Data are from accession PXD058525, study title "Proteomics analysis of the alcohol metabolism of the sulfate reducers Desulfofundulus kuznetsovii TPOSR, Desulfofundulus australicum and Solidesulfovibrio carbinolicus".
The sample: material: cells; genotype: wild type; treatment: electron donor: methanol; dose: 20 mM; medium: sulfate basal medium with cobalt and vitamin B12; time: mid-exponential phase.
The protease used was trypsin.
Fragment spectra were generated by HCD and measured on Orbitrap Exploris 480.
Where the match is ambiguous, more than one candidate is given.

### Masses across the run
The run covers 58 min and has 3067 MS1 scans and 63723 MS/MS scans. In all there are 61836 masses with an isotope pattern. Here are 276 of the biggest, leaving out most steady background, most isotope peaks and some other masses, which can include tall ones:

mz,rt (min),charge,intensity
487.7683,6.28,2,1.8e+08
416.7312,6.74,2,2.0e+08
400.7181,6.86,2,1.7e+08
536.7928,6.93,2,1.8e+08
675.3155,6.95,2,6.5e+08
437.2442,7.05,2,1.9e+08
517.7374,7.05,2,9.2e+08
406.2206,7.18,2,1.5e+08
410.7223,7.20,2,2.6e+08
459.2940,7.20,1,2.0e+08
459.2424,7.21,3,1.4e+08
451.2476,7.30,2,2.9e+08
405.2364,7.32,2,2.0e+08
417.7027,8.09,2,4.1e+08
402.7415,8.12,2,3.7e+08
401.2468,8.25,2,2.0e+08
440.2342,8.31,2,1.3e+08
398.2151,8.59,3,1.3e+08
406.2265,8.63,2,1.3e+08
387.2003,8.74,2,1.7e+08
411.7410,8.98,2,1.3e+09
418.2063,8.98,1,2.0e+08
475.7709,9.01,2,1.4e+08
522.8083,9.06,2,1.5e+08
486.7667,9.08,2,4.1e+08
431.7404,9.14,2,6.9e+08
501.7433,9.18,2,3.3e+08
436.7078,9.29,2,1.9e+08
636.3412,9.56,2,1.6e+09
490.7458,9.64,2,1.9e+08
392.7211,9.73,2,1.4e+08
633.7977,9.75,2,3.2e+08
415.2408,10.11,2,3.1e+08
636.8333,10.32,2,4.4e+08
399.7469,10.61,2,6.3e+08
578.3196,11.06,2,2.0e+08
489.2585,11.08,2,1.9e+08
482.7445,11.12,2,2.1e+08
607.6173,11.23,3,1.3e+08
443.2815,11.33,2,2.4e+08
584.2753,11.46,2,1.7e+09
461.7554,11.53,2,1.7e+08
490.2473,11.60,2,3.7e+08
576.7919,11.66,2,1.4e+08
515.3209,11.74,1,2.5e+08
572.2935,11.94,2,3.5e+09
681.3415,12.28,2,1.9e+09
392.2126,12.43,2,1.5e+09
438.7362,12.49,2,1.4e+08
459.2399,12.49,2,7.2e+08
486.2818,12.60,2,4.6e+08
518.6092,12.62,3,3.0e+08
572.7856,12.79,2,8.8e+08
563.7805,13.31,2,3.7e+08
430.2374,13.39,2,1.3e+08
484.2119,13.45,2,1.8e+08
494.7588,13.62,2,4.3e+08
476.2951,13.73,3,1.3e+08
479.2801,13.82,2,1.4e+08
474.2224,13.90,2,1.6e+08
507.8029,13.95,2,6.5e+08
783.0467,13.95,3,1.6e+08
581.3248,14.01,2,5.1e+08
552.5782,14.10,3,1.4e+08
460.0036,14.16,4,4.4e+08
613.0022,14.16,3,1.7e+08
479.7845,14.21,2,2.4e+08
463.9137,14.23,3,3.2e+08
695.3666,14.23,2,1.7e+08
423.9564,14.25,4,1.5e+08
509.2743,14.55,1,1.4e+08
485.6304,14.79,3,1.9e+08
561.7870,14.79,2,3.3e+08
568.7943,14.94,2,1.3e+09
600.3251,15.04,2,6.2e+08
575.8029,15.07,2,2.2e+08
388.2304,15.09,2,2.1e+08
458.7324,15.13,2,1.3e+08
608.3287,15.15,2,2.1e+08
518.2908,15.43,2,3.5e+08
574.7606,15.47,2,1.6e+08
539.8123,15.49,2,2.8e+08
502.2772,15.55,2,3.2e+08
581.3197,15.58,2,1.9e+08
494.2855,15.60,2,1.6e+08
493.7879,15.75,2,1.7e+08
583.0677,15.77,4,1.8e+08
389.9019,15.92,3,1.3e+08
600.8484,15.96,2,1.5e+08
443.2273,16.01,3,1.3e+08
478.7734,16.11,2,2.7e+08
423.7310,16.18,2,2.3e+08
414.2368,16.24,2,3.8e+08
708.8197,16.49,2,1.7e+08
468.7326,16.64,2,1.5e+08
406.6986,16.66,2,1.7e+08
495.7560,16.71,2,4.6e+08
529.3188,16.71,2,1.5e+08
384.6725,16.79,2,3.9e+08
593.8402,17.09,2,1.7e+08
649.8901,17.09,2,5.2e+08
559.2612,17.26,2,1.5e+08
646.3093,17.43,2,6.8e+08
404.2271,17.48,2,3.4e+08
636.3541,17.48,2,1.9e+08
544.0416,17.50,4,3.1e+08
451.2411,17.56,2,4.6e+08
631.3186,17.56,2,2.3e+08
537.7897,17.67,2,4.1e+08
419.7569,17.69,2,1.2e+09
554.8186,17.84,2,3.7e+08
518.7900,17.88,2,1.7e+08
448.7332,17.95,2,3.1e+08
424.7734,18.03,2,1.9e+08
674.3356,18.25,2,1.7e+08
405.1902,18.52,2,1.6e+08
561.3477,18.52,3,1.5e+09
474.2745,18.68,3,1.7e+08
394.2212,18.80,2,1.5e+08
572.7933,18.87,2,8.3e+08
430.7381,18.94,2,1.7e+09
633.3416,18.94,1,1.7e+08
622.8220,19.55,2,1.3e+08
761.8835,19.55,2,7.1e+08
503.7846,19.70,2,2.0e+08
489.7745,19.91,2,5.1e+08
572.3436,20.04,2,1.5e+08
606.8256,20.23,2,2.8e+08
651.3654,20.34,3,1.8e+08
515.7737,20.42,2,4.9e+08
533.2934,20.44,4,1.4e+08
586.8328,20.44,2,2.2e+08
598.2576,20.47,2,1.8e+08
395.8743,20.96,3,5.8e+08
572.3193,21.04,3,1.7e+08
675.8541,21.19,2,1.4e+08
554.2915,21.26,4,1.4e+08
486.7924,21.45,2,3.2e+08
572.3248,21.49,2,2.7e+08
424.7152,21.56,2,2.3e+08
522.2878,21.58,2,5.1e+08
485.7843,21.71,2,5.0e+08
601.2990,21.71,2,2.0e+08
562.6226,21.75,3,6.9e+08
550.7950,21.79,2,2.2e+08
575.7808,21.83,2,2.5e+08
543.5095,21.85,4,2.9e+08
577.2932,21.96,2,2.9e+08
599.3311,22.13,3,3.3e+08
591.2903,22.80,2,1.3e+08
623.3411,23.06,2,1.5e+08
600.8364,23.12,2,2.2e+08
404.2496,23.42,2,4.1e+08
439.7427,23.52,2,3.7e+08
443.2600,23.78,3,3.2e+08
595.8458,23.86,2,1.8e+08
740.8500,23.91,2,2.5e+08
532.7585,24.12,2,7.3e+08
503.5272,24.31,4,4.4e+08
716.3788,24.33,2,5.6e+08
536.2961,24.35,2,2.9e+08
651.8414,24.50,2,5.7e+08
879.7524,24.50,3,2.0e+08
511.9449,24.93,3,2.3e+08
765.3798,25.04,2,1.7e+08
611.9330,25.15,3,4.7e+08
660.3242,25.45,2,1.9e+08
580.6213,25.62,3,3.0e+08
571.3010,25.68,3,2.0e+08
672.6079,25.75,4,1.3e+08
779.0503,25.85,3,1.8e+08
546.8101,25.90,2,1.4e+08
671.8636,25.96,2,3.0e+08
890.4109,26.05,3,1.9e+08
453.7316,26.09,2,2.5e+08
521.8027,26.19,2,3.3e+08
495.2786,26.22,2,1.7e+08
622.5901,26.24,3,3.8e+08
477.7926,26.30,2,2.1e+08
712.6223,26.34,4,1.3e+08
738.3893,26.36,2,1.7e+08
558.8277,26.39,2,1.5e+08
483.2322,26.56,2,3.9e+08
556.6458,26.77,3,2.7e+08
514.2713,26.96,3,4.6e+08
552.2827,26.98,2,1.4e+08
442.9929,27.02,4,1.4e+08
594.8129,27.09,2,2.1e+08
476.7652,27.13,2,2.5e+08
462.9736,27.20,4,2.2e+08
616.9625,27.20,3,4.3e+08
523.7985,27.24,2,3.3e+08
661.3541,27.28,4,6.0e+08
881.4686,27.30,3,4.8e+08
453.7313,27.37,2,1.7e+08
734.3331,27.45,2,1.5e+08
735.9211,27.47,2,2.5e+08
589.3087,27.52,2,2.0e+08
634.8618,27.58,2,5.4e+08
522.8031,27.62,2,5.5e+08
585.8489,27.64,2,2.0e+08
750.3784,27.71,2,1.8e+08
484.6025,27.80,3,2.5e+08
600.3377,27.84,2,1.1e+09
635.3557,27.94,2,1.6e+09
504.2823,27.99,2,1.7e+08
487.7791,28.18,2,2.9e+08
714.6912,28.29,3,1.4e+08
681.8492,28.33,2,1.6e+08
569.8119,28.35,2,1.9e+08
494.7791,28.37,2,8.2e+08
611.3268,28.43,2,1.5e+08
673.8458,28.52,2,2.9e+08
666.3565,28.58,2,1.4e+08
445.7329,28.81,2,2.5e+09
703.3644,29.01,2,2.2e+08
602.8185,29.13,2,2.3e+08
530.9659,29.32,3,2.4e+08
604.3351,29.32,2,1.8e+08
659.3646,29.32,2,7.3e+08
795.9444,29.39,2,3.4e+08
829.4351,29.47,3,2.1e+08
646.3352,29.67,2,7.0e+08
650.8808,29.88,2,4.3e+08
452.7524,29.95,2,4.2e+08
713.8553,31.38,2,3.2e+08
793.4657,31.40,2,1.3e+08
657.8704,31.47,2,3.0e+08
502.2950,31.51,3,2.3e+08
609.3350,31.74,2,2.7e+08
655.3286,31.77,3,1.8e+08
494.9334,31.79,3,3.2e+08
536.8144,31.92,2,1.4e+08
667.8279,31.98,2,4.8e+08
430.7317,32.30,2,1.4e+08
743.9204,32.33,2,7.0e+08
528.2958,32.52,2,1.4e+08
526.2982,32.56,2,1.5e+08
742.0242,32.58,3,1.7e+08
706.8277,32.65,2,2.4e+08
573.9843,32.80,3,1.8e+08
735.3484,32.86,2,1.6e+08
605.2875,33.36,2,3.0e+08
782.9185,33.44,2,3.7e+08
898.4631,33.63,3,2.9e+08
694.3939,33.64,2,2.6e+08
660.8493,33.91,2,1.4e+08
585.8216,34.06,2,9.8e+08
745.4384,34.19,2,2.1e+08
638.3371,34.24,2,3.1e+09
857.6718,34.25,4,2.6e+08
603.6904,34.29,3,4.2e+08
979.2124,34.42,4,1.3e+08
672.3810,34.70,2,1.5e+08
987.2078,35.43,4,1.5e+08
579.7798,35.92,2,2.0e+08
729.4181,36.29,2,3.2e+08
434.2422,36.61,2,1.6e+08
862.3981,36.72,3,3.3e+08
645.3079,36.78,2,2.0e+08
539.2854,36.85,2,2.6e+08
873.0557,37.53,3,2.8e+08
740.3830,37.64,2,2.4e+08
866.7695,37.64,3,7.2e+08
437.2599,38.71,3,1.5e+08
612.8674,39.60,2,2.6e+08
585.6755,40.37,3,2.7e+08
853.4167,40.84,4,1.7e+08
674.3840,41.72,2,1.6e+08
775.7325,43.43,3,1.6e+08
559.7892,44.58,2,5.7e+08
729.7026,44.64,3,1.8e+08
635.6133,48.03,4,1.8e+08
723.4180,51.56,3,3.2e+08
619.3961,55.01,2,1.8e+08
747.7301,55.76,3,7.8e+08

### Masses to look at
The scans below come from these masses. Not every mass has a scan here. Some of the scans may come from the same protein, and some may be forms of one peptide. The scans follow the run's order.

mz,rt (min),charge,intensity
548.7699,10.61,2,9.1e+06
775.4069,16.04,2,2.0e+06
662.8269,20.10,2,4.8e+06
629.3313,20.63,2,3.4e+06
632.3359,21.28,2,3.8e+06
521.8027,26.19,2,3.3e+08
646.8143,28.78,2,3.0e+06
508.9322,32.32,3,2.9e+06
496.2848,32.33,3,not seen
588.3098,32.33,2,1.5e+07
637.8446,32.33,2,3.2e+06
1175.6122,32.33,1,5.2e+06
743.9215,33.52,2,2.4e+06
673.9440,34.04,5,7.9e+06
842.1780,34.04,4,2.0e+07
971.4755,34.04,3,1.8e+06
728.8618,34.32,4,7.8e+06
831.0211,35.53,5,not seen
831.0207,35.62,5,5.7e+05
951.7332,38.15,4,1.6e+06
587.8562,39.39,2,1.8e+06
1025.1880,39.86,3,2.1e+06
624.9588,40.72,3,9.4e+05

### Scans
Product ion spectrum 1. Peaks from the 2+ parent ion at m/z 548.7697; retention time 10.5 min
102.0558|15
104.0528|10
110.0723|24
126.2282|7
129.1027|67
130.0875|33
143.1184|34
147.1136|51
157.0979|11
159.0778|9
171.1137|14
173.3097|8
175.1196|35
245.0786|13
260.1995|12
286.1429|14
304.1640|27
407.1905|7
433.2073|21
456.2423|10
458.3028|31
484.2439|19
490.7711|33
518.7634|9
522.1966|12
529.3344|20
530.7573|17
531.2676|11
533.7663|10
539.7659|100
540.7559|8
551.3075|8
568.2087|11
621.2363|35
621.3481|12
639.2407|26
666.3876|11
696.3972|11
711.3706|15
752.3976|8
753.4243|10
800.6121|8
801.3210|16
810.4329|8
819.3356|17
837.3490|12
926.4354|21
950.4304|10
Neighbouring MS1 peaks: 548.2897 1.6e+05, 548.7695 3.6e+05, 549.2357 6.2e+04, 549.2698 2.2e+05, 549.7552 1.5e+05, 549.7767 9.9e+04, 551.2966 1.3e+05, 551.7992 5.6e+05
Likeliest peptide: EGEDHAPTLK
Reliability: 99%
Annotated peaks: y1 147.1136 | y2 260.1995 | y4 458.3028 | y5 529.3344 | y6 666.3876 | y9++ 484.2439 | b5 568.2087 | b6 639.2407 | b8 837.3490 | b9 950.4304 | y1-H2O 129.1027 | y1-NH3 130.0875 | b6-H2O 621.2363 | b8-H2O 819.3356 | a1 102.0558 | a2 159.0778 | precursor-H2O++ 539.7659 | int(ED) 245.0786 | immonium H 110.0723

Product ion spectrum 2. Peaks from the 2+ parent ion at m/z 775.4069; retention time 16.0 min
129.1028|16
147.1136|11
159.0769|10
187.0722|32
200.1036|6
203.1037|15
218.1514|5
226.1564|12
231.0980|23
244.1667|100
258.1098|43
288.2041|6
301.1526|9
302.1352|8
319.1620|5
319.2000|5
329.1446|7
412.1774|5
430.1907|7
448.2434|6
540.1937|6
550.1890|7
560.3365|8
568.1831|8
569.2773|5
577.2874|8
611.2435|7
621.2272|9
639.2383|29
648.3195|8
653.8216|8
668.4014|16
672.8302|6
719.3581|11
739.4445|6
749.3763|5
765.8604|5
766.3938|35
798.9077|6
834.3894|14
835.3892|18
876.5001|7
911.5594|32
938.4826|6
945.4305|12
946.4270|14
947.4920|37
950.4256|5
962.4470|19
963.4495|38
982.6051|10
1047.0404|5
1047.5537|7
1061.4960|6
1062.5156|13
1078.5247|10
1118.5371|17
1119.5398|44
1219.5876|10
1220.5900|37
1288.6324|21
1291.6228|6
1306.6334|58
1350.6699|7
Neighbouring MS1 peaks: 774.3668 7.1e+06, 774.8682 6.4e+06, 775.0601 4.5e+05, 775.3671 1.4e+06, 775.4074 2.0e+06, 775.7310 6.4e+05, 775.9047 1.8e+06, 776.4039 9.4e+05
Relative to scan 1, the neutral mass is about 453.27 Da heavier. Recurring here: scan 1's b6, b9 and y1. Shifted by that mass: scan 1's y4 to 911.5594 (y8 here), y5 to 982.6051 (y9 here).
Likeliest peptide: EGEDHAPTLKLDPK
Reliability: 90%
Annotated peaks: y1 147.1136 | y2 244.1667 | y8 911.5594 | y9 982.6051 | y10++ 560.3365 | b2 187.0722 | b6 639.2383 | b9 950.4256 | b10 1078.5247 | b12 1306.6334 | b12++ 653.8216 | y1-H2O 129.1028 | y2-H2O 226.1564 | b5-H2O 550.1890 | b6-H2O 621.2272 | b10-NH3 1061.4960 | b12-H2O 1288.6324 | a2 159.0769 | a6 611.2435 | precursor-H2O++ 766.3938 | int(PTLKLD) 668.4014
Likely also present: GEAATGVQDAAEETAK (2+, m/z 774.37): y2 218.1514 | b3 258.1098 | y3 319.2000 | b4 329.1446 | y4 448.2434 | y5 577.2874 | y6 648.3195 | y7 719.3581 | y8 834.3894 | y9 962.4470 | y11 1118.5371 | y12 1219.5876

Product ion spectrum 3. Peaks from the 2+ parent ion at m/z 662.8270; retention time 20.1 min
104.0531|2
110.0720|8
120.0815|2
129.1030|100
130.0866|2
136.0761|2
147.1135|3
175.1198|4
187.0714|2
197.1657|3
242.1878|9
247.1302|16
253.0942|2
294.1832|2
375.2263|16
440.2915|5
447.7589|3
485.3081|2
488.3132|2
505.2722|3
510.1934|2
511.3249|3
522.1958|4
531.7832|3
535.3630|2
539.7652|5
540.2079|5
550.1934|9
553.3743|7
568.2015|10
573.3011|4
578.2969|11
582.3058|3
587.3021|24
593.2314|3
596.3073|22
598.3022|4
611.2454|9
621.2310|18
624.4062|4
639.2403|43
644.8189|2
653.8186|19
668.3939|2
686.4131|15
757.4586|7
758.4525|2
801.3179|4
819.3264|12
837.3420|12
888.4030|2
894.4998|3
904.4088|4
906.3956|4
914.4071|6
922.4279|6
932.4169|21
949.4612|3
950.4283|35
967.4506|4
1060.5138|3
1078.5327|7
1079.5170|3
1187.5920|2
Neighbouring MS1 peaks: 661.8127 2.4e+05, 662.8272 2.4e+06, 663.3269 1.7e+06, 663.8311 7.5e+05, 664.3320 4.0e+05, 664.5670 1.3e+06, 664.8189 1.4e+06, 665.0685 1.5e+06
Compared with scan 2, the neutral mass is about 225.16 Da lighter. Recurring here: scan 2's b2, b6 and b9. Moved by the same mass, divided by the ion's charge: that scan's y8 to 686.4131 (y6 here), y10++ to 447.7589 (y8++ here).
Likeliest peptide: EGEDHAPTLKLD
Reliability: 99%
Annotated peaks: y2 247.1302 | y3 375.2263 | y4 488.3132 | y6 686.4131 | y8++ 447.7589 | y9++ 505.2722 | y11++ 598.3022 | b2 187.0714 | b5 568.2015 | b6 639.2403 | b8 837.3420 | b9 950.4283 | b10++ 539.7652 | b11++ 596.3073 | b5-H2O 550.1934 | b6-H2O 621.2310 | b8-H2O 819.3264 | b9-H2O 932.4169 | b10-H2O 1060.5138 | b11-H2O++ 587.3021 | a5 540.2079 | a6 611.2454 | a9 922.4279 | precursor-H2O++ 653.8186 | int(LK) 242.1878 | int(DH) 253.0942 | int(PTLK) 440.2915 | int(PTLKL) 553.3743 | immonium H 110.0720

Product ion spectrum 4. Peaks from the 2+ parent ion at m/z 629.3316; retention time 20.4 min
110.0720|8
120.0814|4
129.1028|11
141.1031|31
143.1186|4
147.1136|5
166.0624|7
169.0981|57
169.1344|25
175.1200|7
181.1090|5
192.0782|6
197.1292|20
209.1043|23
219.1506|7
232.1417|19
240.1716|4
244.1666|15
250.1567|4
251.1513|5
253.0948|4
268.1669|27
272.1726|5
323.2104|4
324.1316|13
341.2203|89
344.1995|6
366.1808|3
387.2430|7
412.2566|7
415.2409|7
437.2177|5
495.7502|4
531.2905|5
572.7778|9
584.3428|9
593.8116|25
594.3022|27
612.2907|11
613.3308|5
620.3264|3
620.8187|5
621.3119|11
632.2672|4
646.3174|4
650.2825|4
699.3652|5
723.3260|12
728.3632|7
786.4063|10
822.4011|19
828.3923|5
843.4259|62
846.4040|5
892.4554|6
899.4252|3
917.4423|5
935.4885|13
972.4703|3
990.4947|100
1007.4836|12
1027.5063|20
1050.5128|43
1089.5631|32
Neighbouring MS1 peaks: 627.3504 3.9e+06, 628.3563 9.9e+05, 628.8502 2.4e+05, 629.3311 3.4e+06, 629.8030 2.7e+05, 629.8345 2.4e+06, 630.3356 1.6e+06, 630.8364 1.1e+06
Likeliest peptide: APVFGSDATAPPK
Reliability: 99%
Annotated peaks: y1 147.1136 | y2 244.1666 | y3 341.2203 | y4 412.2566 | y6 584.3428 | y7 699.3652 | y8 786.4063 | y9 843.4259 | y10 990.4947 | y10++ 495.7502 | y11 1089.5631 | y12++ 593.8116 | b2 169.0981 | b3 268.1669 | b4 415.2409 | b9 846.4040 | b10 917.4423 | y1-H2O 129.1028 | y3-H2O 323.2104 | b3-H2O 250.1567 | b9-H2O 828.3923 | b10-H2O 899.4252 | a2 141.1031 | a3 240.1716 | a4 387.2430 | precursor-H2O++ 620.3264 | precursor-NH3++ 620.8187 | int(PV-CO) 169.1344 | int(PV) 197.1292 | int(PVF) 344.1995 | immonium F 120.0814
Likely also present: AHDIVNMTMAR (2+, m/z 629.81): y1 175.1200 | b2 209.1043 | b3 324.1316 | b4 437.2177 | y7 822.4011 | y8 935.4885 | y9 1050.5128

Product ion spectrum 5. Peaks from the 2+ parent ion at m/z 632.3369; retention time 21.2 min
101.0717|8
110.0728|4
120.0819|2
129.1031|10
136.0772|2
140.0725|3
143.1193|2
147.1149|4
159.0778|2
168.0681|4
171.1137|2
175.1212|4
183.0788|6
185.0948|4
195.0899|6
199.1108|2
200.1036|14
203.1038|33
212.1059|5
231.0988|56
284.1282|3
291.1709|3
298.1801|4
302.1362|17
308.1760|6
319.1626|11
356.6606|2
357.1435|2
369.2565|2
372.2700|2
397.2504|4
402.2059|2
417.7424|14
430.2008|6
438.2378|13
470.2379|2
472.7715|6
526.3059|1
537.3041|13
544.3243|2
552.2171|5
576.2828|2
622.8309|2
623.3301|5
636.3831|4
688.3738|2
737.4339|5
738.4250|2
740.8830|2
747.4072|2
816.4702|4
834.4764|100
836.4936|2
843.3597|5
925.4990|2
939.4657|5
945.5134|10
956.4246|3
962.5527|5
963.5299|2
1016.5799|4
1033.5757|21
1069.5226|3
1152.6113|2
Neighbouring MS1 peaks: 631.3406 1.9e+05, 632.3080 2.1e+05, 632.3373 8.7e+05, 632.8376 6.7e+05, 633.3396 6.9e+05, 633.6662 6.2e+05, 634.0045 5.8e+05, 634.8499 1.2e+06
Likeliest peptide: TEAQPTVVFGSK
Reliability: 99%
Annotated peaks: y1 147.1149 | y3 291.1709 | y4 438.2378 | y5 537.3041 | y6 636.3831 | y7 737.4339 | y8 834.4764 | y8++ 417.7424 | y9 962.5527 | y10 1033.5757 | b2 231.0988 | b3 302.1362 | b4 430.2008 | y1-H2O 129.1031 | y8-H2O 816.4702 | y9-NH3 945.5134 | y9-H2O++ 472.7715 | b3-H2O 284.1282 | a2 203.1038 | precursor-H2O++ 623.3301 | int(PT-CO) 171.1137 | int(PT) 199.1108 | int(AQ) 200.1036 | int(PTV) 298.1801 | int(PTVV) 397.2504 | immonium Q 101.0717 | immonium F 120.0819

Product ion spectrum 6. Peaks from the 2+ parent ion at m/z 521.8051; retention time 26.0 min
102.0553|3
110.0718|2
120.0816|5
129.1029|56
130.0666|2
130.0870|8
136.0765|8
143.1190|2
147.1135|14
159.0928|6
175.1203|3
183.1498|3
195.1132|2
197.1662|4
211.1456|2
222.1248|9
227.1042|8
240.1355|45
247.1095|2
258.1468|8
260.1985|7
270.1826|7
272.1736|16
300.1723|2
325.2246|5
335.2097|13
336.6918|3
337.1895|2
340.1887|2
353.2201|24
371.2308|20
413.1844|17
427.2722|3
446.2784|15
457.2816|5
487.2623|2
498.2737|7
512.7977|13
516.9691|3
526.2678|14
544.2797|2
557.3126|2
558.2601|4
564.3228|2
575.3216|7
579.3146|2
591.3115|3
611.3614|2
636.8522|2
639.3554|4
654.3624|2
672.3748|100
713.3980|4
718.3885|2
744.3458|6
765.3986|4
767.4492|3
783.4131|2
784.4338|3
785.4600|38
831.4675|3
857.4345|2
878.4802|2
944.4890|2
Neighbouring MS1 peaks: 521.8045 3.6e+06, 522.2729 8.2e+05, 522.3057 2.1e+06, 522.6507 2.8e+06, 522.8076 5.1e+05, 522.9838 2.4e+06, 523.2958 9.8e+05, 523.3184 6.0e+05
Likeliest peptide: EKLPEWLK
Reliability: 99%
Annotated peaks: y1 147.1135 | y2 260.1985 | y3 446.2784 | y4 575.3216 | y5 672.3748 | y5++ 336.6918 | y6 785.4600 | y7++ 457.2816 | b2 258.1468 | b3 371.2308 | b6 783.4131 | y1-H2O 129.1029 | y1-NH3 130.0870 | y4-H2O 557.3126 | y5-H2O 654.3624 | y6-H2O 767.4492 | b2-H2O 240.1355 | b3-H2O 353.2201 | b5-H2O 579.3146 | b6-H2O 765.3986 | b7-H2O 878.4802 | a1 102.0553 | precursor-H2O++ 512.7977 | int(LP-CO) 183.1498 | int(LP) 211.1456 | int(PE) 227.1042 | int(WL) 300.1723 | int(LPE) 340.1887 | int(PEW) 413.1844 | int(LPEW) 526.2678 | immonium W 159.0928

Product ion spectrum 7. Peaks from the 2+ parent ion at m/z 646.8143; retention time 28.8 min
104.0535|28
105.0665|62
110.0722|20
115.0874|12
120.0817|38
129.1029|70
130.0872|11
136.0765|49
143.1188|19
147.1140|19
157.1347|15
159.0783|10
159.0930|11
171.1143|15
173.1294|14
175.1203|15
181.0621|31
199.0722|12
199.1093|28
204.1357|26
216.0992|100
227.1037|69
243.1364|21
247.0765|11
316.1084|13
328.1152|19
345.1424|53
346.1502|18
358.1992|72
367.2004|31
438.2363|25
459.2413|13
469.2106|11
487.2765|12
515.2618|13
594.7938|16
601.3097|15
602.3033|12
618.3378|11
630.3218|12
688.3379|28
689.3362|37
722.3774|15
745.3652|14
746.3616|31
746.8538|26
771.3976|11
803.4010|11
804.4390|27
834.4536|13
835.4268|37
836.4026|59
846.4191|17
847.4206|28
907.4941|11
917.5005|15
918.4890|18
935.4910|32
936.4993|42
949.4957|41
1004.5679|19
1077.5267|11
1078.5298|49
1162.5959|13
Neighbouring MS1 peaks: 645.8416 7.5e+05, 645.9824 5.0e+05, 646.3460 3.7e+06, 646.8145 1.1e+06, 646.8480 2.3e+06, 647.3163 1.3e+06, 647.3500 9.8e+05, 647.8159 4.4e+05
Likeliest peptide: SQELFSYAYGK
Reliability: 99%
Annotated peaks: y1 147.1140 | y2 204.1357 | y3 367.2004 | y4 438.2363 | y6 688.3379 | y9 1077.5267 | b2 216.0992 | b3 345.1424 | y1-H2O 129.1029 | y1-NH3 130.0872 | b2-NH3 199.0722 | b3-NH3 328.1152 | int(FSYA) 469.2106 | immonium F 120.0817 | immonium Y 136.0765

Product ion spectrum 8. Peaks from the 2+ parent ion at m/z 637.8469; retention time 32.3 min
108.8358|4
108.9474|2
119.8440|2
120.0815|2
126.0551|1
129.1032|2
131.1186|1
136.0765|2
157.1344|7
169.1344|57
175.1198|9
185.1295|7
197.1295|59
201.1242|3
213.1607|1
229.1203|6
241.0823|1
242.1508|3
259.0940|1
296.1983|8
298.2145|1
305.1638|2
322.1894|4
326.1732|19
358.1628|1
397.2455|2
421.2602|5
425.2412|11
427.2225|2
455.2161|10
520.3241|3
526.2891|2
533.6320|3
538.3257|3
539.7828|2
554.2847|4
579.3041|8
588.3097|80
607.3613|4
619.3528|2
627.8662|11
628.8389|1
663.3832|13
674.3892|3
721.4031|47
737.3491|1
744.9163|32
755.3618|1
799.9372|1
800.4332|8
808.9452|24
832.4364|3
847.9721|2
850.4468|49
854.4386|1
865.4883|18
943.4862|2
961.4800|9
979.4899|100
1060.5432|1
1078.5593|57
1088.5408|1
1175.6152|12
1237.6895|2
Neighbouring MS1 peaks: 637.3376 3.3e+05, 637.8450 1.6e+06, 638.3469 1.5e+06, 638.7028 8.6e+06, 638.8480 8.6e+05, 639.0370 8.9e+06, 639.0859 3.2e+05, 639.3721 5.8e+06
Likeliest peptide: VPVEEGGSVVFR
Reliability: 99%
Annotated peaks: y1 175.1198 | y2 322.1894 | y3 421.2602 | y4 520.3241 | y5 607.3613 | y7 721.4031 | y8 850.4468 | y9 979.4899 | y10 1078.5593 | y10++ 539.7828 | y11 1175.6152 | y11++ 588.3097 | b2 197.1295 | b3 296.1983 | b4 425.2412 | b5 554.2847 | b8 755.3618 | y2-NH3 305.1638 | y8-H2O 832.4364 | y9-H2O 961.4800 | y10-H2O 1060.5432 | y11-H2O++ 579.3041 | b8-H2O 737.3491 | a2 169.1344 | a4 397.2455 | a5 526.2891 | precursor-H2O++ 628.8389 | int(VE-CO) 201.1242 | int(VE) 229.1203 | int(EE-H2O) 241.0823 | int(EE) 259.0940 | int(PVE) 326.1732 | int(VEE) 358.1628 | int(PVEE) 455.2161 | immonium F 120.0815

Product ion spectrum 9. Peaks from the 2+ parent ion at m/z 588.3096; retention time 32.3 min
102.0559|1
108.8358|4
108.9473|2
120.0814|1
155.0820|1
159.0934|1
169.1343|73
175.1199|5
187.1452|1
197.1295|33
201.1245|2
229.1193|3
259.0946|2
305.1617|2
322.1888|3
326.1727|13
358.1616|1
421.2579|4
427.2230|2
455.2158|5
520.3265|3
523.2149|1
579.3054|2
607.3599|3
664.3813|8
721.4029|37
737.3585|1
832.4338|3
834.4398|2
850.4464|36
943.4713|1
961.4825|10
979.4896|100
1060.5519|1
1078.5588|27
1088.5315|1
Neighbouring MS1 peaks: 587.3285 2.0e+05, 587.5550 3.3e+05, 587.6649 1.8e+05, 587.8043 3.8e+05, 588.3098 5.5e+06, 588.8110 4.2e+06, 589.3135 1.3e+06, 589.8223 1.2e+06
Against scan 8, this peptide measures about 99.07 Da lighter. The two peak together, so the shorter may have broken off the longer in the ion source. Recurring here: that scan's y2, y3, y4, y5, y7, y8, y9 and y10. Moved by the same mass: that scan's b3 to 197.1295 (b2 here), b4 to 326.1727 (b3 here), b5 to 455.2158 (b4 here).
Likeliest peptide: PVEEGGSVVFR
Reliability: 99%
Annotated peaks: y1 175.1199 | y2 322.1888 | y3 421.2579 | y4 520.3265 | y5 607.3599 | y6 664.3813 | y7 721.4029 | y8 850.4464 | y9 979.4896 | y10 1078.5588 | b2 197.1295 | b3 326.1727 | b4 455.2158 | y2-NH3 305.1617 | y8-H2O 832.4338 | y9-H2O 961.4825 | y10-H2O 1060.5519 | a2 169.1343 | a4 427.2230 | precursor-H2O++ 579.3054 | int(VE-CO) 201.1245 | int(VE) 229.1193 | int(EE) 259.0946 | int(VEE) 358.1616 | immonium E 102.0559 | immonium F 120.0814

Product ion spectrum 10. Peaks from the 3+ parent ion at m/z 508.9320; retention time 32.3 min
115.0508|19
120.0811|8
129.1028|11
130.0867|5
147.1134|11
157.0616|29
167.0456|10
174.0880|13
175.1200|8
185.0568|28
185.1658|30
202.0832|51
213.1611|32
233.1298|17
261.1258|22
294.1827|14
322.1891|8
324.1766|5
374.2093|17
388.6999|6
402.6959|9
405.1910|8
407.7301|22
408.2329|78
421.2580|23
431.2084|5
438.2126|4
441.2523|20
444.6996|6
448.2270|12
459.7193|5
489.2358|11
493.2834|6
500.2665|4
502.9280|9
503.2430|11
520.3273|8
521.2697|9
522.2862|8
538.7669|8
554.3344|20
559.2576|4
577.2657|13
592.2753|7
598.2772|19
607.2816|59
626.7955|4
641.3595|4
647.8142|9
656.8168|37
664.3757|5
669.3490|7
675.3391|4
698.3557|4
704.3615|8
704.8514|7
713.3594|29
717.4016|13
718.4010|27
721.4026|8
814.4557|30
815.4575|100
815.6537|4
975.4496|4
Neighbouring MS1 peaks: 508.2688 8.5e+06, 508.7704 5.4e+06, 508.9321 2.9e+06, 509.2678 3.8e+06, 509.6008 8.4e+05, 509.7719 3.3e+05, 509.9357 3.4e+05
Compared with scan 8, the neutral mass is about 250.09 Da heavier. The two peak together, so the shorter may have broken off the longer in the ion source. Recurring here: that scan's y1, y2, y3, y4 and y7. Shifted by that mass, divided by the ion's charge: scan 8's b4 to 675.3391 (b6 here), y11++ to 713.3594 (y13++ here).
Likeliest peptide: VLVPVEEGGSVVFR, carrying a calcium ion in place of two protons (+37.947 Da) at an undetermined site
Reliability: 90%
Annotated peaks: y1 175.1200 | y2 322.1891 | y3 421.2580 | y4 520.3273 | y6 664.3757 | y7 721.4026 | y11++ 607.2816 | y11+++ 405.1910 | y12++ 656.8168 | y12+++ 438.2126 | y13++ 713.3594 | b2 213.1611 | b6 675.3391 | y11-H2O++ 598.2772 | y12-H2O++ 647.8142 | y13-NH3++ 704.8514 | a2 185.1658 | precursor-H2O+++ 502.9280 | int(GGS) 202.0832 | immonium F 120.0811

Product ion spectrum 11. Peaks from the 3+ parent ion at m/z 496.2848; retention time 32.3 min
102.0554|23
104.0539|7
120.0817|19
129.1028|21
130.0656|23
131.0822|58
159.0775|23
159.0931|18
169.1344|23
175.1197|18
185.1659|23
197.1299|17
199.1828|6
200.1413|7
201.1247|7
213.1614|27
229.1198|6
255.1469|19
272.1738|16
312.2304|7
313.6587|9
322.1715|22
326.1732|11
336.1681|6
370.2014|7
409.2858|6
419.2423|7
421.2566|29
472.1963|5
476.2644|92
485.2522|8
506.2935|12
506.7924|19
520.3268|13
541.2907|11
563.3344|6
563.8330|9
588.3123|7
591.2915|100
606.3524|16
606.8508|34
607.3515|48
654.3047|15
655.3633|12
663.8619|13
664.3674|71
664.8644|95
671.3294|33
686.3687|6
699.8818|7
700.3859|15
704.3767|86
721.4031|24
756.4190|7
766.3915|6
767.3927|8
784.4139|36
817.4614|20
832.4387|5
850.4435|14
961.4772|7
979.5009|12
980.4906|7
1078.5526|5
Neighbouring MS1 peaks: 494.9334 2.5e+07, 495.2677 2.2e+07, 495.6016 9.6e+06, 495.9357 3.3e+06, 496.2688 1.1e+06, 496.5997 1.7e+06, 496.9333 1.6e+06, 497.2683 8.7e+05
Relative to scan 10, this peptide measures about 37.94 Da lighter. Shared peaks include that scan's b2, y1, y3, y4, y6 and y7. Shifted by that mass, divided by the ion's charge: that scan's y11++ to 588.3123.
Likeliest peptide: VLVPVEEGGSVVFR
Reliability: 99%
Annotated peaks: y1 175.1197 | y3 421.2566 | y4 520.3268 | y5 607.3515 | y6 664.3674 | y7 721.4031 | y8 850.4435 | y9 979.5009 | y10 1078.5526 | y11++ 588.3123 | b2 213.1614 | b3 312.2304 | b4 409.2858 | y7-NH3 704.3767 | y8-H2O 832.4387 | y9-H2O 961.4772 | a2 185.1659 | int(PVE) 326.1732 | immonium E 102.0554 | immonium F 120.0817
Likely also present: AKGGNGWLLDGFPR (3+, m/z 496.60): b2 200.1413 | y2 272.1738 | y3 419.2423 | y4 476.2644 | b6 485.2522 | y5 591.2915 | b7 671.3294 | b8 784.4139 | y7 817.4614

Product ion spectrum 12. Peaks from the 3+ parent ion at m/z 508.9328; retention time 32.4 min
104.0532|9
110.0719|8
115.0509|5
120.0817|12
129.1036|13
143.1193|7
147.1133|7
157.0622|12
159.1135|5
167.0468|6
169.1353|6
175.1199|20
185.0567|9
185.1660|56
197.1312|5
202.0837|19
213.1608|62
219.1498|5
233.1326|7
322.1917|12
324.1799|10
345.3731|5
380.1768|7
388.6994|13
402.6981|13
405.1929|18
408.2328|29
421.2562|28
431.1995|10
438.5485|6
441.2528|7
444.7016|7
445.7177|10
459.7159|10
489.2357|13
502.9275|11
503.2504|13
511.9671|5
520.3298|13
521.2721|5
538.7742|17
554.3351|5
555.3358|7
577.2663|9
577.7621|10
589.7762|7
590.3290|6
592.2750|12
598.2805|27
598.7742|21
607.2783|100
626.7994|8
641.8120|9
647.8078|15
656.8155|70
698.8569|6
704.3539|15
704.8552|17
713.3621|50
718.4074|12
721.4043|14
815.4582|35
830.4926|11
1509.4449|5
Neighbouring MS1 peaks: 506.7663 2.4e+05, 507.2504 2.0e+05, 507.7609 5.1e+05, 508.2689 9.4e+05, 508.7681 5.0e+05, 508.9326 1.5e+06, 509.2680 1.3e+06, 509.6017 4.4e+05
The same precursor as scan 10 and at about the same time. A modification may sit on another residue here, which would move the fragments between the two sites. Shared peaks include scan 10's y2, y3, y4, y7, y11++, y11+++, y12++ and y13++.
Likeliest peptide: VLVPVEEGGSVVFR with a calcium ion in place of two protons (+37.947 Da); the site is not settled
Reliability: 90%
Annotated peaks: y1 175.1199 | y2 322.1917 | y3 421.2562 | y4 520.3298 | y7 721.4043 | y8++ 444.7016 | y11++ 607.2783 | y11+++ 405.1929 | y12++ 656.8155 | y13++ 713.3621 | b2 213.1608 | y5-NH3 590.3290 | y6-NH3++ 324.1799 | y11-H2O++ 598.2805 | y11-NH3++ 598.7742 | y12-H2O++ 647.8078 | y13-H2O++ 704.3539 | y13-NH3++ 704.8552 | a2 185.1660 | precursor-H2O+++ 502.9275 | precursor-NH3+++ 503.2504 | int(GG) 115.0509 | int(VP-CO) 169.1353 | int(VP) 197.1312 | int(GGS) 202.0837 | immonium F 120.0817

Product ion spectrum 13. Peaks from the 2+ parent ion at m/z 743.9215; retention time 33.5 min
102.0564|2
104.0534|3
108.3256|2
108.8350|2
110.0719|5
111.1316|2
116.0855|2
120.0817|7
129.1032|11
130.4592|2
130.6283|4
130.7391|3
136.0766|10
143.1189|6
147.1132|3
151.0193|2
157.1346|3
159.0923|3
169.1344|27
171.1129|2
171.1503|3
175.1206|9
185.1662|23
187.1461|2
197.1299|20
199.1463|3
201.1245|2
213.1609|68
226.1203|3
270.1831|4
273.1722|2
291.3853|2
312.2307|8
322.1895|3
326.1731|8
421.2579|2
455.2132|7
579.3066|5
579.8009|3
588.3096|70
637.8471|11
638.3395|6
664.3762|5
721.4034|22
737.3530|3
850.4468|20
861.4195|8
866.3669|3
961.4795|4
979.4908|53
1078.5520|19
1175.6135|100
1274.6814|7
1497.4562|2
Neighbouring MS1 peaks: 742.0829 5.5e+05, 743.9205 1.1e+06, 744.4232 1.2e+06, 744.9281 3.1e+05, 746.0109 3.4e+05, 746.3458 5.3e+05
The same neutral mass as scan 11, in a different charge state. Recurring here: that scan's y1, y3, y6, y7, y8, y9, y10 and y11++.
Likeliest peptide: VLVPVEEGGSVVFR
Reliability: 99%
Annotated peaks: y1 175.1206 | y2 322.1895 | y3 421.2579 | y6 664.3762 | y7 721.4034 | y8 850.4468 | y9 979.4908 | y10 1078.5520 | y11 1175.6135 | y11++ 588.3096 | y12 1274.6814 | y12++ 637.8471 | b2 213.1609 | b3 312.2307 | y9-H2O 961.4795 | y11-H2O++ 579.3066 | y11-NH3++ 579.8009 | a2 185.1662 | int(VP-CO) 169.1344 | int(VV-CO) 171.1503 | int(VP) 197.1299 | int(VV) 199.1463 | int(PVE) 326.1731 | int(PVEE) 455.2132 | immonium E 102.0564 | immonium F 120.0817

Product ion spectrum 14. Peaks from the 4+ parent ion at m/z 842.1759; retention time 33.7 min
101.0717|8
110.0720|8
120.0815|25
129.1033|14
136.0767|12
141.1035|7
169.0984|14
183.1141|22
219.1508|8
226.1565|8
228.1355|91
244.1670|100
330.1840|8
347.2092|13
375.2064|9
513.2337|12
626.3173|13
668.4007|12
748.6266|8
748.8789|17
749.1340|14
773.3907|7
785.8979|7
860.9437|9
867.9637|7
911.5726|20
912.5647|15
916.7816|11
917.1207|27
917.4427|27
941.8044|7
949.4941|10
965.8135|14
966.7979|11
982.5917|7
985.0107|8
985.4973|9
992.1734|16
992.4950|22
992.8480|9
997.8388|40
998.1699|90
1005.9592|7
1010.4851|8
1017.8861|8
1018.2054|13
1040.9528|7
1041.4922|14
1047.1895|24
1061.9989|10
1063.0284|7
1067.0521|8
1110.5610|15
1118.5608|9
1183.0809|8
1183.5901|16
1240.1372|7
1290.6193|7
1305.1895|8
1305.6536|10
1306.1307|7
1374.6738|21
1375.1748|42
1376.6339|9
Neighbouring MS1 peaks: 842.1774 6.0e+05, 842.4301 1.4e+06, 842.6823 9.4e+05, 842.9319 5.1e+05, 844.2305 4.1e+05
Compared with scan 2, the neutral mass is about 1815.88 Da heavier. Shared peaks include scan 2's y2, y8 and y9.
Likeliest peptide: GAVFPASQELFSYAYGKEGEDHAPTLKLDPK
Reliability: 90%
Annotated peaks: y2 244.1670 | y8 911.5726 | y9 982.5917 | y16++ 867.9637 | y17++ 949.4941 | y18++ 985.0107 | y21++ 1183.5901 | y22++ 1240.1372 | y25+++ 941.8044 | y27+++ 997.8388 | b3 228.1355 | b4 375.2064 | y1-H2O 129.1033 | y2-H2O 226.1565 | b26-H2O++ 1374.6738 | b26-NH3++ 1375.1748 | a2 101.0717 | a4 347.2092 | int(PASQE) 513.2337 | int(PASQEL) 626.3173 | int(PTLKLD) 668.4007 | immonium H 110.0720 | immonium F 120.0815 | immonium Y 136.0767 | y27+++ M+1 998.1699

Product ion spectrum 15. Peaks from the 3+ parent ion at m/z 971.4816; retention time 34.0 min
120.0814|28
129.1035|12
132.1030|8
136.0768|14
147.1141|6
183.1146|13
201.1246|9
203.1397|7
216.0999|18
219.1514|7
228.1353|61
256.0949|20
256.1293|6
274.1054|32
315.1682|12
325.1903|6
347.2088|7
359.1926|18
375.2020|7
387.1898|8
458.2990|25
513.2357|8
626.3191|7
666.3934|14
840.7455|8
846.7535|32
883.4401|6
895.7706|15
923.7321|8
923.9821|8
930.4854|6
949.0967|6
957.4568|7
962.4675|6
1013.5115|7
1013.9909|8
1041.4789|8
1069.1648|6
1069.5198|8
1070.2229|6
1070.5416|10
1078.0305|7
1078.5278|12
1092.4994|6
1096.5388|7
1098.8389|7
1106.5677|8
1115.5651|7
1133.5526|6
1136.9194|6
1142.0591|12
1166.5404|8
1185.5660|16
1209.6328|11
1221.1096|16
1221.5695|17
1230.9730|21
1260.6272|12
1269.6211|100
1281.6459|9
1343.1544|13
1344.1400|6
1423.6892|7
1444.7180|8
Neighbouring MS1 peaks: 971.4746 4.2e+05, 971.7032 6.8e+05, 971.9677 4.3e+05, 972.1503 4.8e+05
Against scan 14, the neutral mass is about 453.25 Da lighter. The peaks in common include that scan's b3 and b4. Shifted by that mass, divided by the ion's charge: that scan's y22++ to 1013.5115 (y18++ here).
Likeliest peptide: GAVFPASQELFSYAYGKEGEDHAPTLK
Reliability: 99%
Annotated peaks: y1 147.1141 | y4 458.2990 | y6 666.3934 | y10 1096.5388 | y12 1281.6459 | y13 1444.7180 | y16++ 883.4401 | y18++ 1013.5115 | y19++ 1078.0305 | y20++ 1142.0591 | y21++ 1185.5660 | y22++ 1221.1096 | y23++ 1269.6211 | y24++ 1343.1544 | y24+++ 895.7706 | b3 228.1353 | b4 375.2020 | y1-H2O 129.1035 | y6-NH3++ 325.1903 | y10-H2O 1078.5278 | y19-NH3++ 1069.5198 | y20-NH3++ 1133.5526 | y23-H2O++ 1260.6272 | a4 347.2088 | int(SQ) 216.0999 | int(PAS) 256.1293 | int(GKE) 315.1682 | int(PASQE) 513.2357 | int(PASQEL) 626.3191 | immonium F 120.0814 | immonium Y 136.0768

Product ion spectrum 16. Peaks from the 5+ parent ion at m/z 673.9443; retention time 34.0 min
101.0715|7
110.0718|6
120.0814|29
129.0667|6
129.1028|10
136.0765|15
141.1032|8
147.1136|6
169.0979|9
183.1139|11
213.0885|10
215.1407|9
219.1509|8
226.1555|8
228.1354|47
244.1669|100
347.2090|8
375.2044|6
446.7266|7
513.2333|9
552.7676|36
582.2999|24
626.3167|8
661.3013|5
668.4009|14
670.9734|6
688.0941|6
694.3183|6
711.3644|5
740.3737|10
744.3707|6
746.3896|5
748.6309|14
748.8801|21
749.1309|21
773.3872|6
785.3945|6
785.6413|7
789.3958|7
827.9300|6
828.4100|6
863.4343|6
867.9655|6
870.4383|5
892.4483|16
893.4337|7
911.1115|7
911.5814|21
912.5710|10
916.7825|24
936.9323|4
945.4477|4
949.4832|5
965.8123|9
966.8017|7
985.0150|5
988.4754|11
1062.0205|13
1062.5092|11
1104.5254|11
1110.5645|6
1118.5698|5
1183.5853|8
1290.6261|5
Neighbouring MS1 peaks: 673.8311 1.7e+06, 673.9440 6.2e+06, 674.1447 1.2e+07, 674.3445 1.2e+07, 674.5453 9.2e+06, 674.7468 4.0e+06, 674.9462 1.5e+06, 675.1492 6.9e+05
Same neutral mass as scan 14, in a different charge state and at about the same time. The peaks in common include that scan's b3, b4, y2, y16++, y17++, y18++ and y21++.
Likeliest peptide: GAVFPASQELFSYAYGKEGEDHAPTLKLDPK
Reliability: 90%
Annotated peaks: y1 147.1136 | y2 244.1669 | y16++ 867.9655 | y17++ 949.4832 | y18++ 985.0150 | y19+++ 711.3644 | y20+++ 740.3737 | y21++ 1183.5853 | y21+++ 789.3958 | b2 129.0667 | b3 228.1354 | b4 375.2044 | y1-H2O 129.1028 | y2-H2O 226.1555 | a2 101.0715 | a4 347.2090 | int(PASQE) 513.2333 | int(PASQEL) 626.3167 | int(PTLKLD) 668.4009 | immonium H 110.0718 | immonium F 120.0814 | immonium Y 136.0765

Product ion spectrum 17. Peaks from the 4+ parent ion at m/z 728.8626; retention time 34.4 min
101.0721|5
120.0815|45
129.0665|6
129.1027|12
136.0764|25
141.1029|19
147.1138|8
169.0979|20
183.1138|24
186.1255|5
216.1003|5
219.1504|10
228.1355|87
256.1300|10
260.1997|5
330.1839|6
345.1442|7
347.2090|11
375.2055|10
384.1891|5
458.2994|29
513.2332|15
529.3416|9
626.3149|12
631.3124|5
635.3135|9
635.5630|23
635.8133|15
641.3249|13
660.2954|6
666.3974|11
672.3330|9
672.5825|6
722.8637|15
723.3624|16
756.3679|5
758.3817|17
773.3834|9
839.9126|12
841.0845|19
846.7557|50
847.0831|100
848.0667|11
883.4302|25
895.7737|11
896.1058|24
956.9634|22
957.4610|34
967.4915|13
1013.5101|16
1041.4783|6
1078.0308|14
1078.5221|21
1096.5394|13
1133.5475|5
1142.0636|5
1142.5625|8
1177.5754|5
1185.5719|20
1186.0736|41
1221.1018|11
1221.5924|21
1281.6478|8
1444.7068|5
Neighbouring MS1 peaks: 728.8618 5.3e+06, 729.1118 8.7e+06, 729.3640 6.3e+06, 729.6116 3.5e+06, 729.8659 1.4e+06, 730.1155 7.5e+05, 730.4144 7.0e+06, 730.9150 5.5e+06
The same neutral mass as scan 15, at another charge and at about the same time. Shared peaks include scan 15's y13, y16++, y18++, y19++, y20++, y21++, y22++ and y24+++.
Likeliest peptide: GAVFPASQELFSYAYGKEGEDHAPTLK
Reliability: 99%
Annotated peaks: y1 147.1138 | y2 260.1997 | y4 458.2994 | y5 529.3416 | y6 666.3974 | y9 967.4915 | y10 1096.5394 | y12 1281.6478 | y12++ 641.3249 | y13 1444.7068 | y13++ 722.8637 | y15++ 839.9126 | y16++ 883.4302 | y17++ 956.9634 | y18++ 1013.5101 | y19++ 1078.0308 | y20++ 1142.0636 | y21++ 1185.5719 | y22++ 1221.1018 | y23+++ 846.7557 | y24+++ 895.7737 | b2 129.0665 | b3 228.1355 | b4 375.2055 | b8 758.3817 | y1-H2O 129.1027 | y10-H2O 1078.5221 | y20-NH3++ 1133.5475 | a2 101.0721 | a4 347.2090 | int(PA-CO) 141.1029 | int(PA) 169.0979 | int(GK) 186.1255 | int(SQ) 216.1003 | int(PAS) 256.1300 | int(SQE) 345.1442 | int(PASQ) 384.1891 | int(PASQE) 513.2332 | int(PASQEL) 626.3149 | immonium F 120.0815 | immonium Y 136.0764 | y13++ M+1 723.3624 | y23+++ M+1 847.0831 | y24+++ M+1 896.1058 | y17++ M+1 957.4610 | y20++ M+1 1142.5625 | y21++ M+1 1186.0736

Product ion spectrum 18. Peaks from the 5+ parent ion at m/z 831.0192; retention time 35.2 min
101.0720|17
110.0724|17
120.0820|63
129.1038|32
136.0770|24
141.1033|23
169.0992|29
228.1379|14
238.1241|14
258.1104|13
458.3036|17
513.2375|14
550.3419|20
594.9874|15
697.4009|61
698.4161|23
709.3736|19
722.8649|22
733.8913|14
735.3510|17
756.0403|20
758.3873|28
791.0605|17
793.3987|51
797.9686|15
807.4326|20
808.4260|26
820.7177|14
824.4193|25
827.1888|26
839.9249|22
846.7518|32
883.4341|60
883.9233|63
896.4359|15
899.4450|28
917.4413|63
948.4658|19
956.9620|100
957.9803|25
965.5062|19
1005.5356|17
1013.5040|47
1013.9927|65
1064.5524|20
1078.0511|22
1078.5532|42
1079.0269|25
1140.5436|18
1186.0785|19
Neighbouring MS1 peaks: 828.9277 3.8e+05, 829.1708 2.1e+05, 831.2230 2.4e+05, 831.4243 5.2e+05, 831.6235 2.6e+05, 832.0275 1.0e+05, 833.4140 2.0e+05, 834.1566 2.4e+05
Compared with scan 15, the neutral mass is about 1238.64 Da heavier. Recurring here: scan 15's y4, y16++, y18++ and y19++.
Likeliest peptide: APVFGSDATAPPKGAVFPASQELFSYAYGKEGEDHAPTLK
Reliability: 90%
Annotated peaks: y4 458.3036 | y13++ 722.8649 | y14++ 758.3873 | y15++ 839.9249 | y16++ 883.4341 | y17++ 956.9620 | y18++ 1013.5040 | y19++ 1078.0511 | y23+++ 846.7518 | b2 169.0992 | b10 917.4413 | b16++ 733.8913 | b17++ 807.4326 | y1-H2O 129.1038 | y17-NH3++ 948.4658 | b10-H2O 899.4450 | a2 141.1033 | int(GAV) 228.1379 | int(PASQE) 513.2375 | int(PPKGAV) 550.3419 | immonium Q 101.0720 | immonium H 110.0724 | immonium F 120.0820 | immonium Y 136.0770 | y19++ M+1 1078.5532

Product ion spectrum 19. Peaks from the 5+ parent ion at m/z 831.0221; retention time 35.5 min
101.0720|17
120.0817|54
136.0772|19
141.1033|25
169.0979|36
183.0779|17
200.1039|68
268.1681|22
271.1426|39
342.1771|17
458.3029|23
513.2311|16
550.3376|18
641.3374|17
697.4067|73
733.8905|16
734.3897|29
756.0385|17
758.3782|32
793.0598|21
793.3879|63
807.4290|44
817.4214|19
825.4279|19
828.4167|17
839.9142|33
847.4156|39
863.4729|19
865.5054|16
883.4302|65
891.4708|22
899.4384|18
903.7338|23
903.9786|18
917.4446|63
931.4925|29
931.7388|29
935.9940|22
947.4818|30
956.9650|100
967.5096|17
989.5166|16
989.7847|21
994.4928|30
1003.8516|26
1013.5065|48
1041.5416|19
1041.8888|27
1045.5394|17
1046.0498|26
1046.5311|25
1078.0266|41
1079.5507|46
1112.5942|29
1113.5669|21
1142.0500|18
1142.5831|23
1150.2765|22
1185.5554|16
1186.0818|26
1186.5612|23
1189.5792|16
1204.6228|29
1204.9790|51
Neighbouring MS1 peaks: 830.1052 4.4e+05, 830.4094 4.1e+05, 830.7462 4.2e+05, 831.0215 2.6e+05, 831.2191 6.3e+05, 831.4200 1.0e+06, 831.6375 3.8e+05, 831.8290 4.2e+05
Same precursor as scan 18 and at about the same time. The peaks in common include scan 18's b17++, y4, y14++, y15++, y16++, y17++, y18++ and y19++.
Likeliest peptide: APVFGSDATAPPKGAVFPASQELFSYAYGKEGEDHAPTLK
Reliability: 90%
Annotated peaks: y4 458.3029 | y12++ 641.3374 | y14++ 758.3782 | y15++ 839.9142 | y16++ 883.4302 | y17++ 956.9650 | y18++ 1013.5065 | y19++ 1078.0266 | y20++ 1142.0500 | y29+++ 1046.5311 | b2 169.0979 | b3 268.1681 | b10 917.4446 | b16++ 733.8905 | b17++ 807.4290 | b19++ 891.4708 | b10-H2O 899.4384 | a2 141.1033 | int(PASQE) 513.2311 | int(PPKGAV) 550.3376 | immonium Q 101.0720 | immonium F 120.0817 | immonium Y 136.0772

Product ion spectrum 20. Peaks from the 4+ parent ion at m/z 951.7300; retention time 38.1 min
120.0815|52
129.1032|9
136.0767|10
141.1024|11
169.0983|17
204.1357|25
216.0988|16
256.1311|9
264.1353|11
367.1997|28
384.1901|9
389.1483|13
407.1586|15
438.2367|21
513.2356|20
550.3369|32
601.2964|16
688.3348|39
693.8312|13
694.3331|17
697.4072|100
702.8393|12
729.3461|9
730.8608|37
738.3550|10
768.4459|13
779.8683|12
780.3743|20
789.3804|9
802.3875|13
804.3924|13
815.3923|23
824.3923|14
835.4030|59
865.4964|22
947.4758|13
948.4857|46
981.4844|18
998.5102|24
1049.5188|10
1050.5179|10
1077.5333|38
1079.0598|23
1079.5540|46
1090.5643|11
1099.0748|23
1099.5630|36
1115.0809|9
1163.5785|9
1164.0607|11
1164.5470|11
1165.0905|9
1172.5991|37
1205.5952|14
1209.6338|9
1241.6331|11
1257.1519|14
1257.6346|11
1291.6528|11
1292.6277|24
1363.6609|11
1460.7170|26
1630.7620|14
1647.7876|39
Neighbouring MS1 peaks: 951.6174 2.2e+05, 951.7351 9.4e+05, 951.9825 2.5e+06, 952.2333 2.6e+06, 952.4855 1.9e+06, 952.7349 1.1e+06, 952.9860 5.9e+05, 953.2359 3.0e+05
Relative to scan 7, the neutral mass is about 2511.28 Da heavier. Shared peaks include that scan's y2, y3, y4, y6 and y9.
Likeliest peptide: QYDPARAPVFGSDATAPPKGAVFPASQELFSYAYGK
Reliability: 99%
Annotated peaks: y2 204.1357 | y3 367.1997 | y4 438.2367 | y5 601.2964 | y6 688.3348 | y7 835.4030 | y8 948.4857 | y9 1077.5333 | y10 1205.5952 | y11 1292.6277 | y12 1363.6609 | y13 1460.7170 | y13++ 730.8608 | y14++ 804.3924 | y20++ 1079.0598 | y22++ 1165.0905 | b3 407.1586 | b7 802.3875 | b9 998.5102 | b13++ 702.8393 | b14++ 738.3550 | b16 1647.7876 | b16++ 824.3923 | b21++ 1049.5188 | b22++ 1099.0748 | b23++ 1172.5991 | y1-H2O 129.1032 | b3-H2O 389.1483 | b9-NH3 981.4844 | b13-H2O++ 693.8312 | b14-H2O++ 729.3461 | b15-H2O++ 779.8683 | b15-NH3++ 780.3743 | b16-NH3 1630.7620 | b16-H2O++ 815.3923 | b23-H2O++ 1163.5785 | b26-NH3++ 1291.6528 | a2 264.1353 | precursor-NH3++++ 947.4758 | int(PA-CO) 141.1024 | int(PA) 169.0983 | int(SQ) 216.0988 | int(PAS) 256.1311 | int(PASQ) 384.1901 | int(PASQE) 513.2356 | int(PPKGAV) 550.3369 | immonium F 120.0815 | immonium Y 136.0767 | b13-H2O++ M+1 694.3331 | y20++ M+1 1079.5540

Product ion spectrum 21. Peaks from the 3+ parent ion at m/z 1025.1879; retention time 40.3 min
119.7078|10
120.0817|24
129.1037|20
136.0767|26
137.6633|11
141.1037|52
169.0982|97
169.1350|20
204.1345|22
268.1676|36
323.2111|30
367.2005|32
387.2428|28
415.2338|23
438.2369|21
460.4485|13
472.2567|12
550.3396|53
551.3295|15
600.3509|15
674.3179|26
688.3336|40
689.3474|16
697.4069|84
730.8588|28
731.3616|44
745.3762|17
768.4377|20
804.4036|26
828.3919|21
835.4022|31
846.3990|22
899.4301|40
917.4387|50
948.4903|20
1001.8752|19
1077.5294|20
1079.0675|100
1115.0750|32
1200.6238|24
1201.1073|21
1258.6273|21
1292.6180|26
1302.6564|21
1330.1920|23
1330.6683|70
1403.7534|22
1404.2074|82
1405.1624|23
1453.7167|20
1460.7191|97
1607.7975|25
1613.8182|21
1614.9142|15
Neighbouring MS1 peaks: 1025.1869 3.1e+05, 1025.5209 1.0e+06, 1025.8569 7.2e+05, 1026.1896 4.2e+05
Against scan 20, the neutral mass is about 730.35 Da lighter. The peaks in common include scan 20's y7, y8, y9, y11, y13, y13++, y14++ and y20++. Shifted by that mass: scan 20's b9 to 268.1676 (b3 here), b16 to 917.4387 (b10 here).
Likeliest peptide: APVFGSDATAPPKGAVFPASQELFSYAYGK
Reliability: 99%
Annotated peaks: y2 204.1345 | y3 367.2005 | y4 438.2369 | y6 688.3336 | y7 835.4022 | y8 948.4903 | y9 1077.5294 | y11 1292.6180 | y13 1460.7191 | y13++ 730.8588 | y14 1607.7975 | y14++ 804.4036 | y20++ 1079.0675 | y23++ 1200.6238 | b2 169.0982 | b3 268.1676 | b4 415.2338 | b5 472.2567 | b7 674.3179 | b9 846.3990 | b10 917.4387 | b17 1613.8182 | y1-H2O 129.1037 | b9-H2O 828.3919 | b10-H2O 899.4301 | a2 141.1037 | a4 387.2428 | int(PPK) 323.2111 | int(PPKGAV) 550.3396 | int(PKGAVF) 600.3509 | immonium F 120.0817 | immonium Y 136.0767 | y13++ M+1 731.3616

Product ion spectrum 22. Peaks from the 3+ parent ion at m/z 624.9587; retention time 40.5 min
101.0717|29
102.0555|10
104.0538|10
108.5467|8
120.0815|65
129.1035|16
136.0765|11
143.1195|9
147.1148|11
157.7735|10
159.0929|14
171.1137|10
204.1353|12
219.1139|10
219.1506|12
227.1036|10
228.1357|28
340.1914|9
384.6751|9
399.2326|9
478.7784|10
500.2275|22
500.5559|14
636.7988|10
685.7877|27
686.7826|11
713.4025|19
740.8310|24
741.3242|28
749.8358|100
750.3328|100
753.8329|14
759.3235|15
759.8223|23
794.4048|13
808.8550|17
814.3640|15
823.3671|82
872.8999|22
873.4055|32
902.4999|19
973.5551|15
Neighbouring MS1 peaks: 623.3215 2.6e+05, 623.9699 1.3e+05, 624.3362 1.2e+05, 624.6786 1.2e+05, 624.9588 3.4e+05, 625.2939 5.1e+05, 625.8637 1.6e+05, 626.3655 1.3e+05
Likeliest peptide: GAVFPASQELFSYAYGK and a calcium ion in place of two protons (+37.947 Da), position not fixed by the fragments
Reliability: 40%
Annotated peaks: y1 147.1148 | y2 204.1353 | y13++ 749.8358 | y14++ 823.3671 | y15++ 872.8999 | b3 228.1357 | y1-H2O 129.1035 | y13-H2O++ 740.8310 | y13-NH3++ 741.3242 | y14-H2O++ 814.3640 | a2 101.0717 | int(AV-CO) 143.1195 | int(AV) 171.1137 | immonium F 120.0815 | immonium Y 136.0765 | y13++ M+1 750.3328 | y15++ M+1 873.4055

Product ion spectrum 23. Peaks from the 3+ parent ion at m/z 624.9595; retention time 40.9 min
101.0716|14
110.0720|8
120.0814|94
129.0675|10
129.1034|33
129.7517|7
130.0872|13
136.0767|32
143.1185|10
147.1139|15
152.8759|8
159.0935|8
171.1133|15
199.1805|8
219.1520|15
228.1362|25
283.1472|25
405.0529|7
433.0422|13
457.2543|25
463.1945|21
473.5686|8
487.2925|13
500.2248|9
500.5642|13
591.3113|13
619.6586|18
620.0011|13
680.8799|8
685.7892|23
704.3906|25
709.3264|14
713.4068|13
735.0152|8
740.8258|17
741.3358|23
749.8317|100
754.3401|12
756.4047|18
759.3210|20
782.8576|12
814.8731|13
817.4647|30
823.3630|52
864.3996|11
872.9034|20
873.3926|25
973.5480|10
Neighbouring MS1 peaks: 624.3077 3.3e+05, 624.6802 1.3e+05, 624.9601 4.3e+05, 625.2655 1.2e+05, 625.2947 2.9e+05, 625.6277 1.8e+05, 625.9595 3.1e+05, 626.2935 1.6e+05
Likeliest peptide: GAVFPASQELFSYAYGK with a calcium ion in place of two protons (+37.947 Da) (unlocalised)
Reliability: 35%
Annotated peaks: y1 147.1139 | y13++ 749.8317 | y14++ 823.3630 | y15++ 872.9034 | b2 129.0675 | b3 228.1362 | y1-H2O 129.1034 | y1-NH3 130.0872 | y13-H2O++ 740.8258 | y13-NH3++ 741.3358 | y15-NH3++ 864.3996 | a2 101.0716 | int(AV-CO) 143.1185 | int(AV) 171.1133 | immonium F 120.0814 | immonium Y 136.0767

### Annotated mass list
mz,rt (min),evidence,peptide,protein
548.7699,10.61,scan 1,EGEDHAPTLK,Hydrogenase (A0A4P6HFE0)
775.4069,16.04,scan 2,EGEDHAPTLKLDPK,Hydrogenase (A0A4P6HFE0)
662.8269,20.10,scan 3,EGEDHAPTLKLD,Hydrogenase (A0A4P6HFE0)
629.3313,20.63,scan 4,APVFGSDATAPPK,Hydrogenase (A0A4P6HFE0)
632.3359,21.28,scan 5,TEAQPTVVFGSK,Hydrogenase (A0A4P6HFE0)
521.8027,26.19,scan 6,EKLPEWLK,Hydrogenase (A0A4P6HFE0)
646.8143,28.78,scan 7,SQELFSYAYGK,Hydrogenase (A0A4P6HFE0)
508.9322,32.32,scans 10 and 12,"VLVPVEEGGSVVFR, carrying a calcium ion in place of two protons (+37.947 Da) at an undetermined site",Hydrogenase (A0A4P6HFE0)
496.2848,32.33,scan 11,VLVPVEEGGSVVFR,Hydrogenase (A0A4P6HFE0)
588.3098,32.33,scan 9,PVEEGGSVVFR,Hydrogenase (A0A4P6HFE0)
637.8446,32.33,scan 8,VPVEEGGSVVFR,Hydrogenase (A0A4P6HFE0)
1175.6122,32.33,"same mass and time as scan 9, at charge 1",PVEEGGSVVFR,Hydrogenase (A0A4P6HFE0)
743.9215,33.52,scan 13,VLVPVEEGGSVVFR,Hydrogenase (A0A4P6HFE0)
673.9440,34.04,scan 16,GAVFPASQELFSYAYGKEGEDHAPTLKLDPK,Hydrogenase (A0A4P6HFE0)
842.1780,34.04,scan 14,GAVFPASQELFSYAYGKEGEDHAPTLKLDPK,Hydrogenase (A0A4P6HFE0)
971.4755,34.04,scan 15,GAVFPASQELFSYAYGKEGEDHAPTLK,Hydrogenase (A0A4P6HFE0)
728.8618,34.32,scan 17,GAVFPASQELFSYAYGKEGEDHAPTLK,Hydrogenase (A0A4P6HFE0)
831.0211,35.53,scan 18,APVFGSDATAPPKGAVFPASQELFSYAYGKEGEDHAPTLK,Hydrogenase (A0A4P6HFE0)
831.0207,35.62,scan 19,APVFGSDATAPPKGAVFPASQELFSYAYGKEGEDHAPTLK,Hydrogenase (A0A4P6HFE0)
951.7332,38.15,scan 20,QYDPARAPVFGSDATAPPKGAVFPASQELFSYAYGK,Hydrogenase (A0A4P6HFE0)
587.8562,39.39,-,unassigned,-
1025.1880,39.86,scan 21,APVFGSDATAPPKGAVFPASQELFSYAYGK,Hydrogenase (A0A4P6HFE0)
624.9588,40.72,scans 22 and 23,"GAVFPASQELFSYAYGK and a calcium ion in place of two protons (+37.947 Da), position not fixed by the fragments (only a guess)","Hydrogenase (A0A4P6HFE0), if the peptide is right"

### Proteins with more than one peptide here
- Scans 1, 2, 3, 4, 5, 6, 7, 8, 9, 10, 11, 12, 13, 14, 15, 16, 17, 18, 19, 20 and 21: 15 peptides of Hydrogenase (C3Y92_00580, A0A4P6HFE0, Solidesulfovibrio carbinolicus). These scans cover residues 10-17 and 25-100 of its 348 residues. Scans 22 and 23 may belong here too.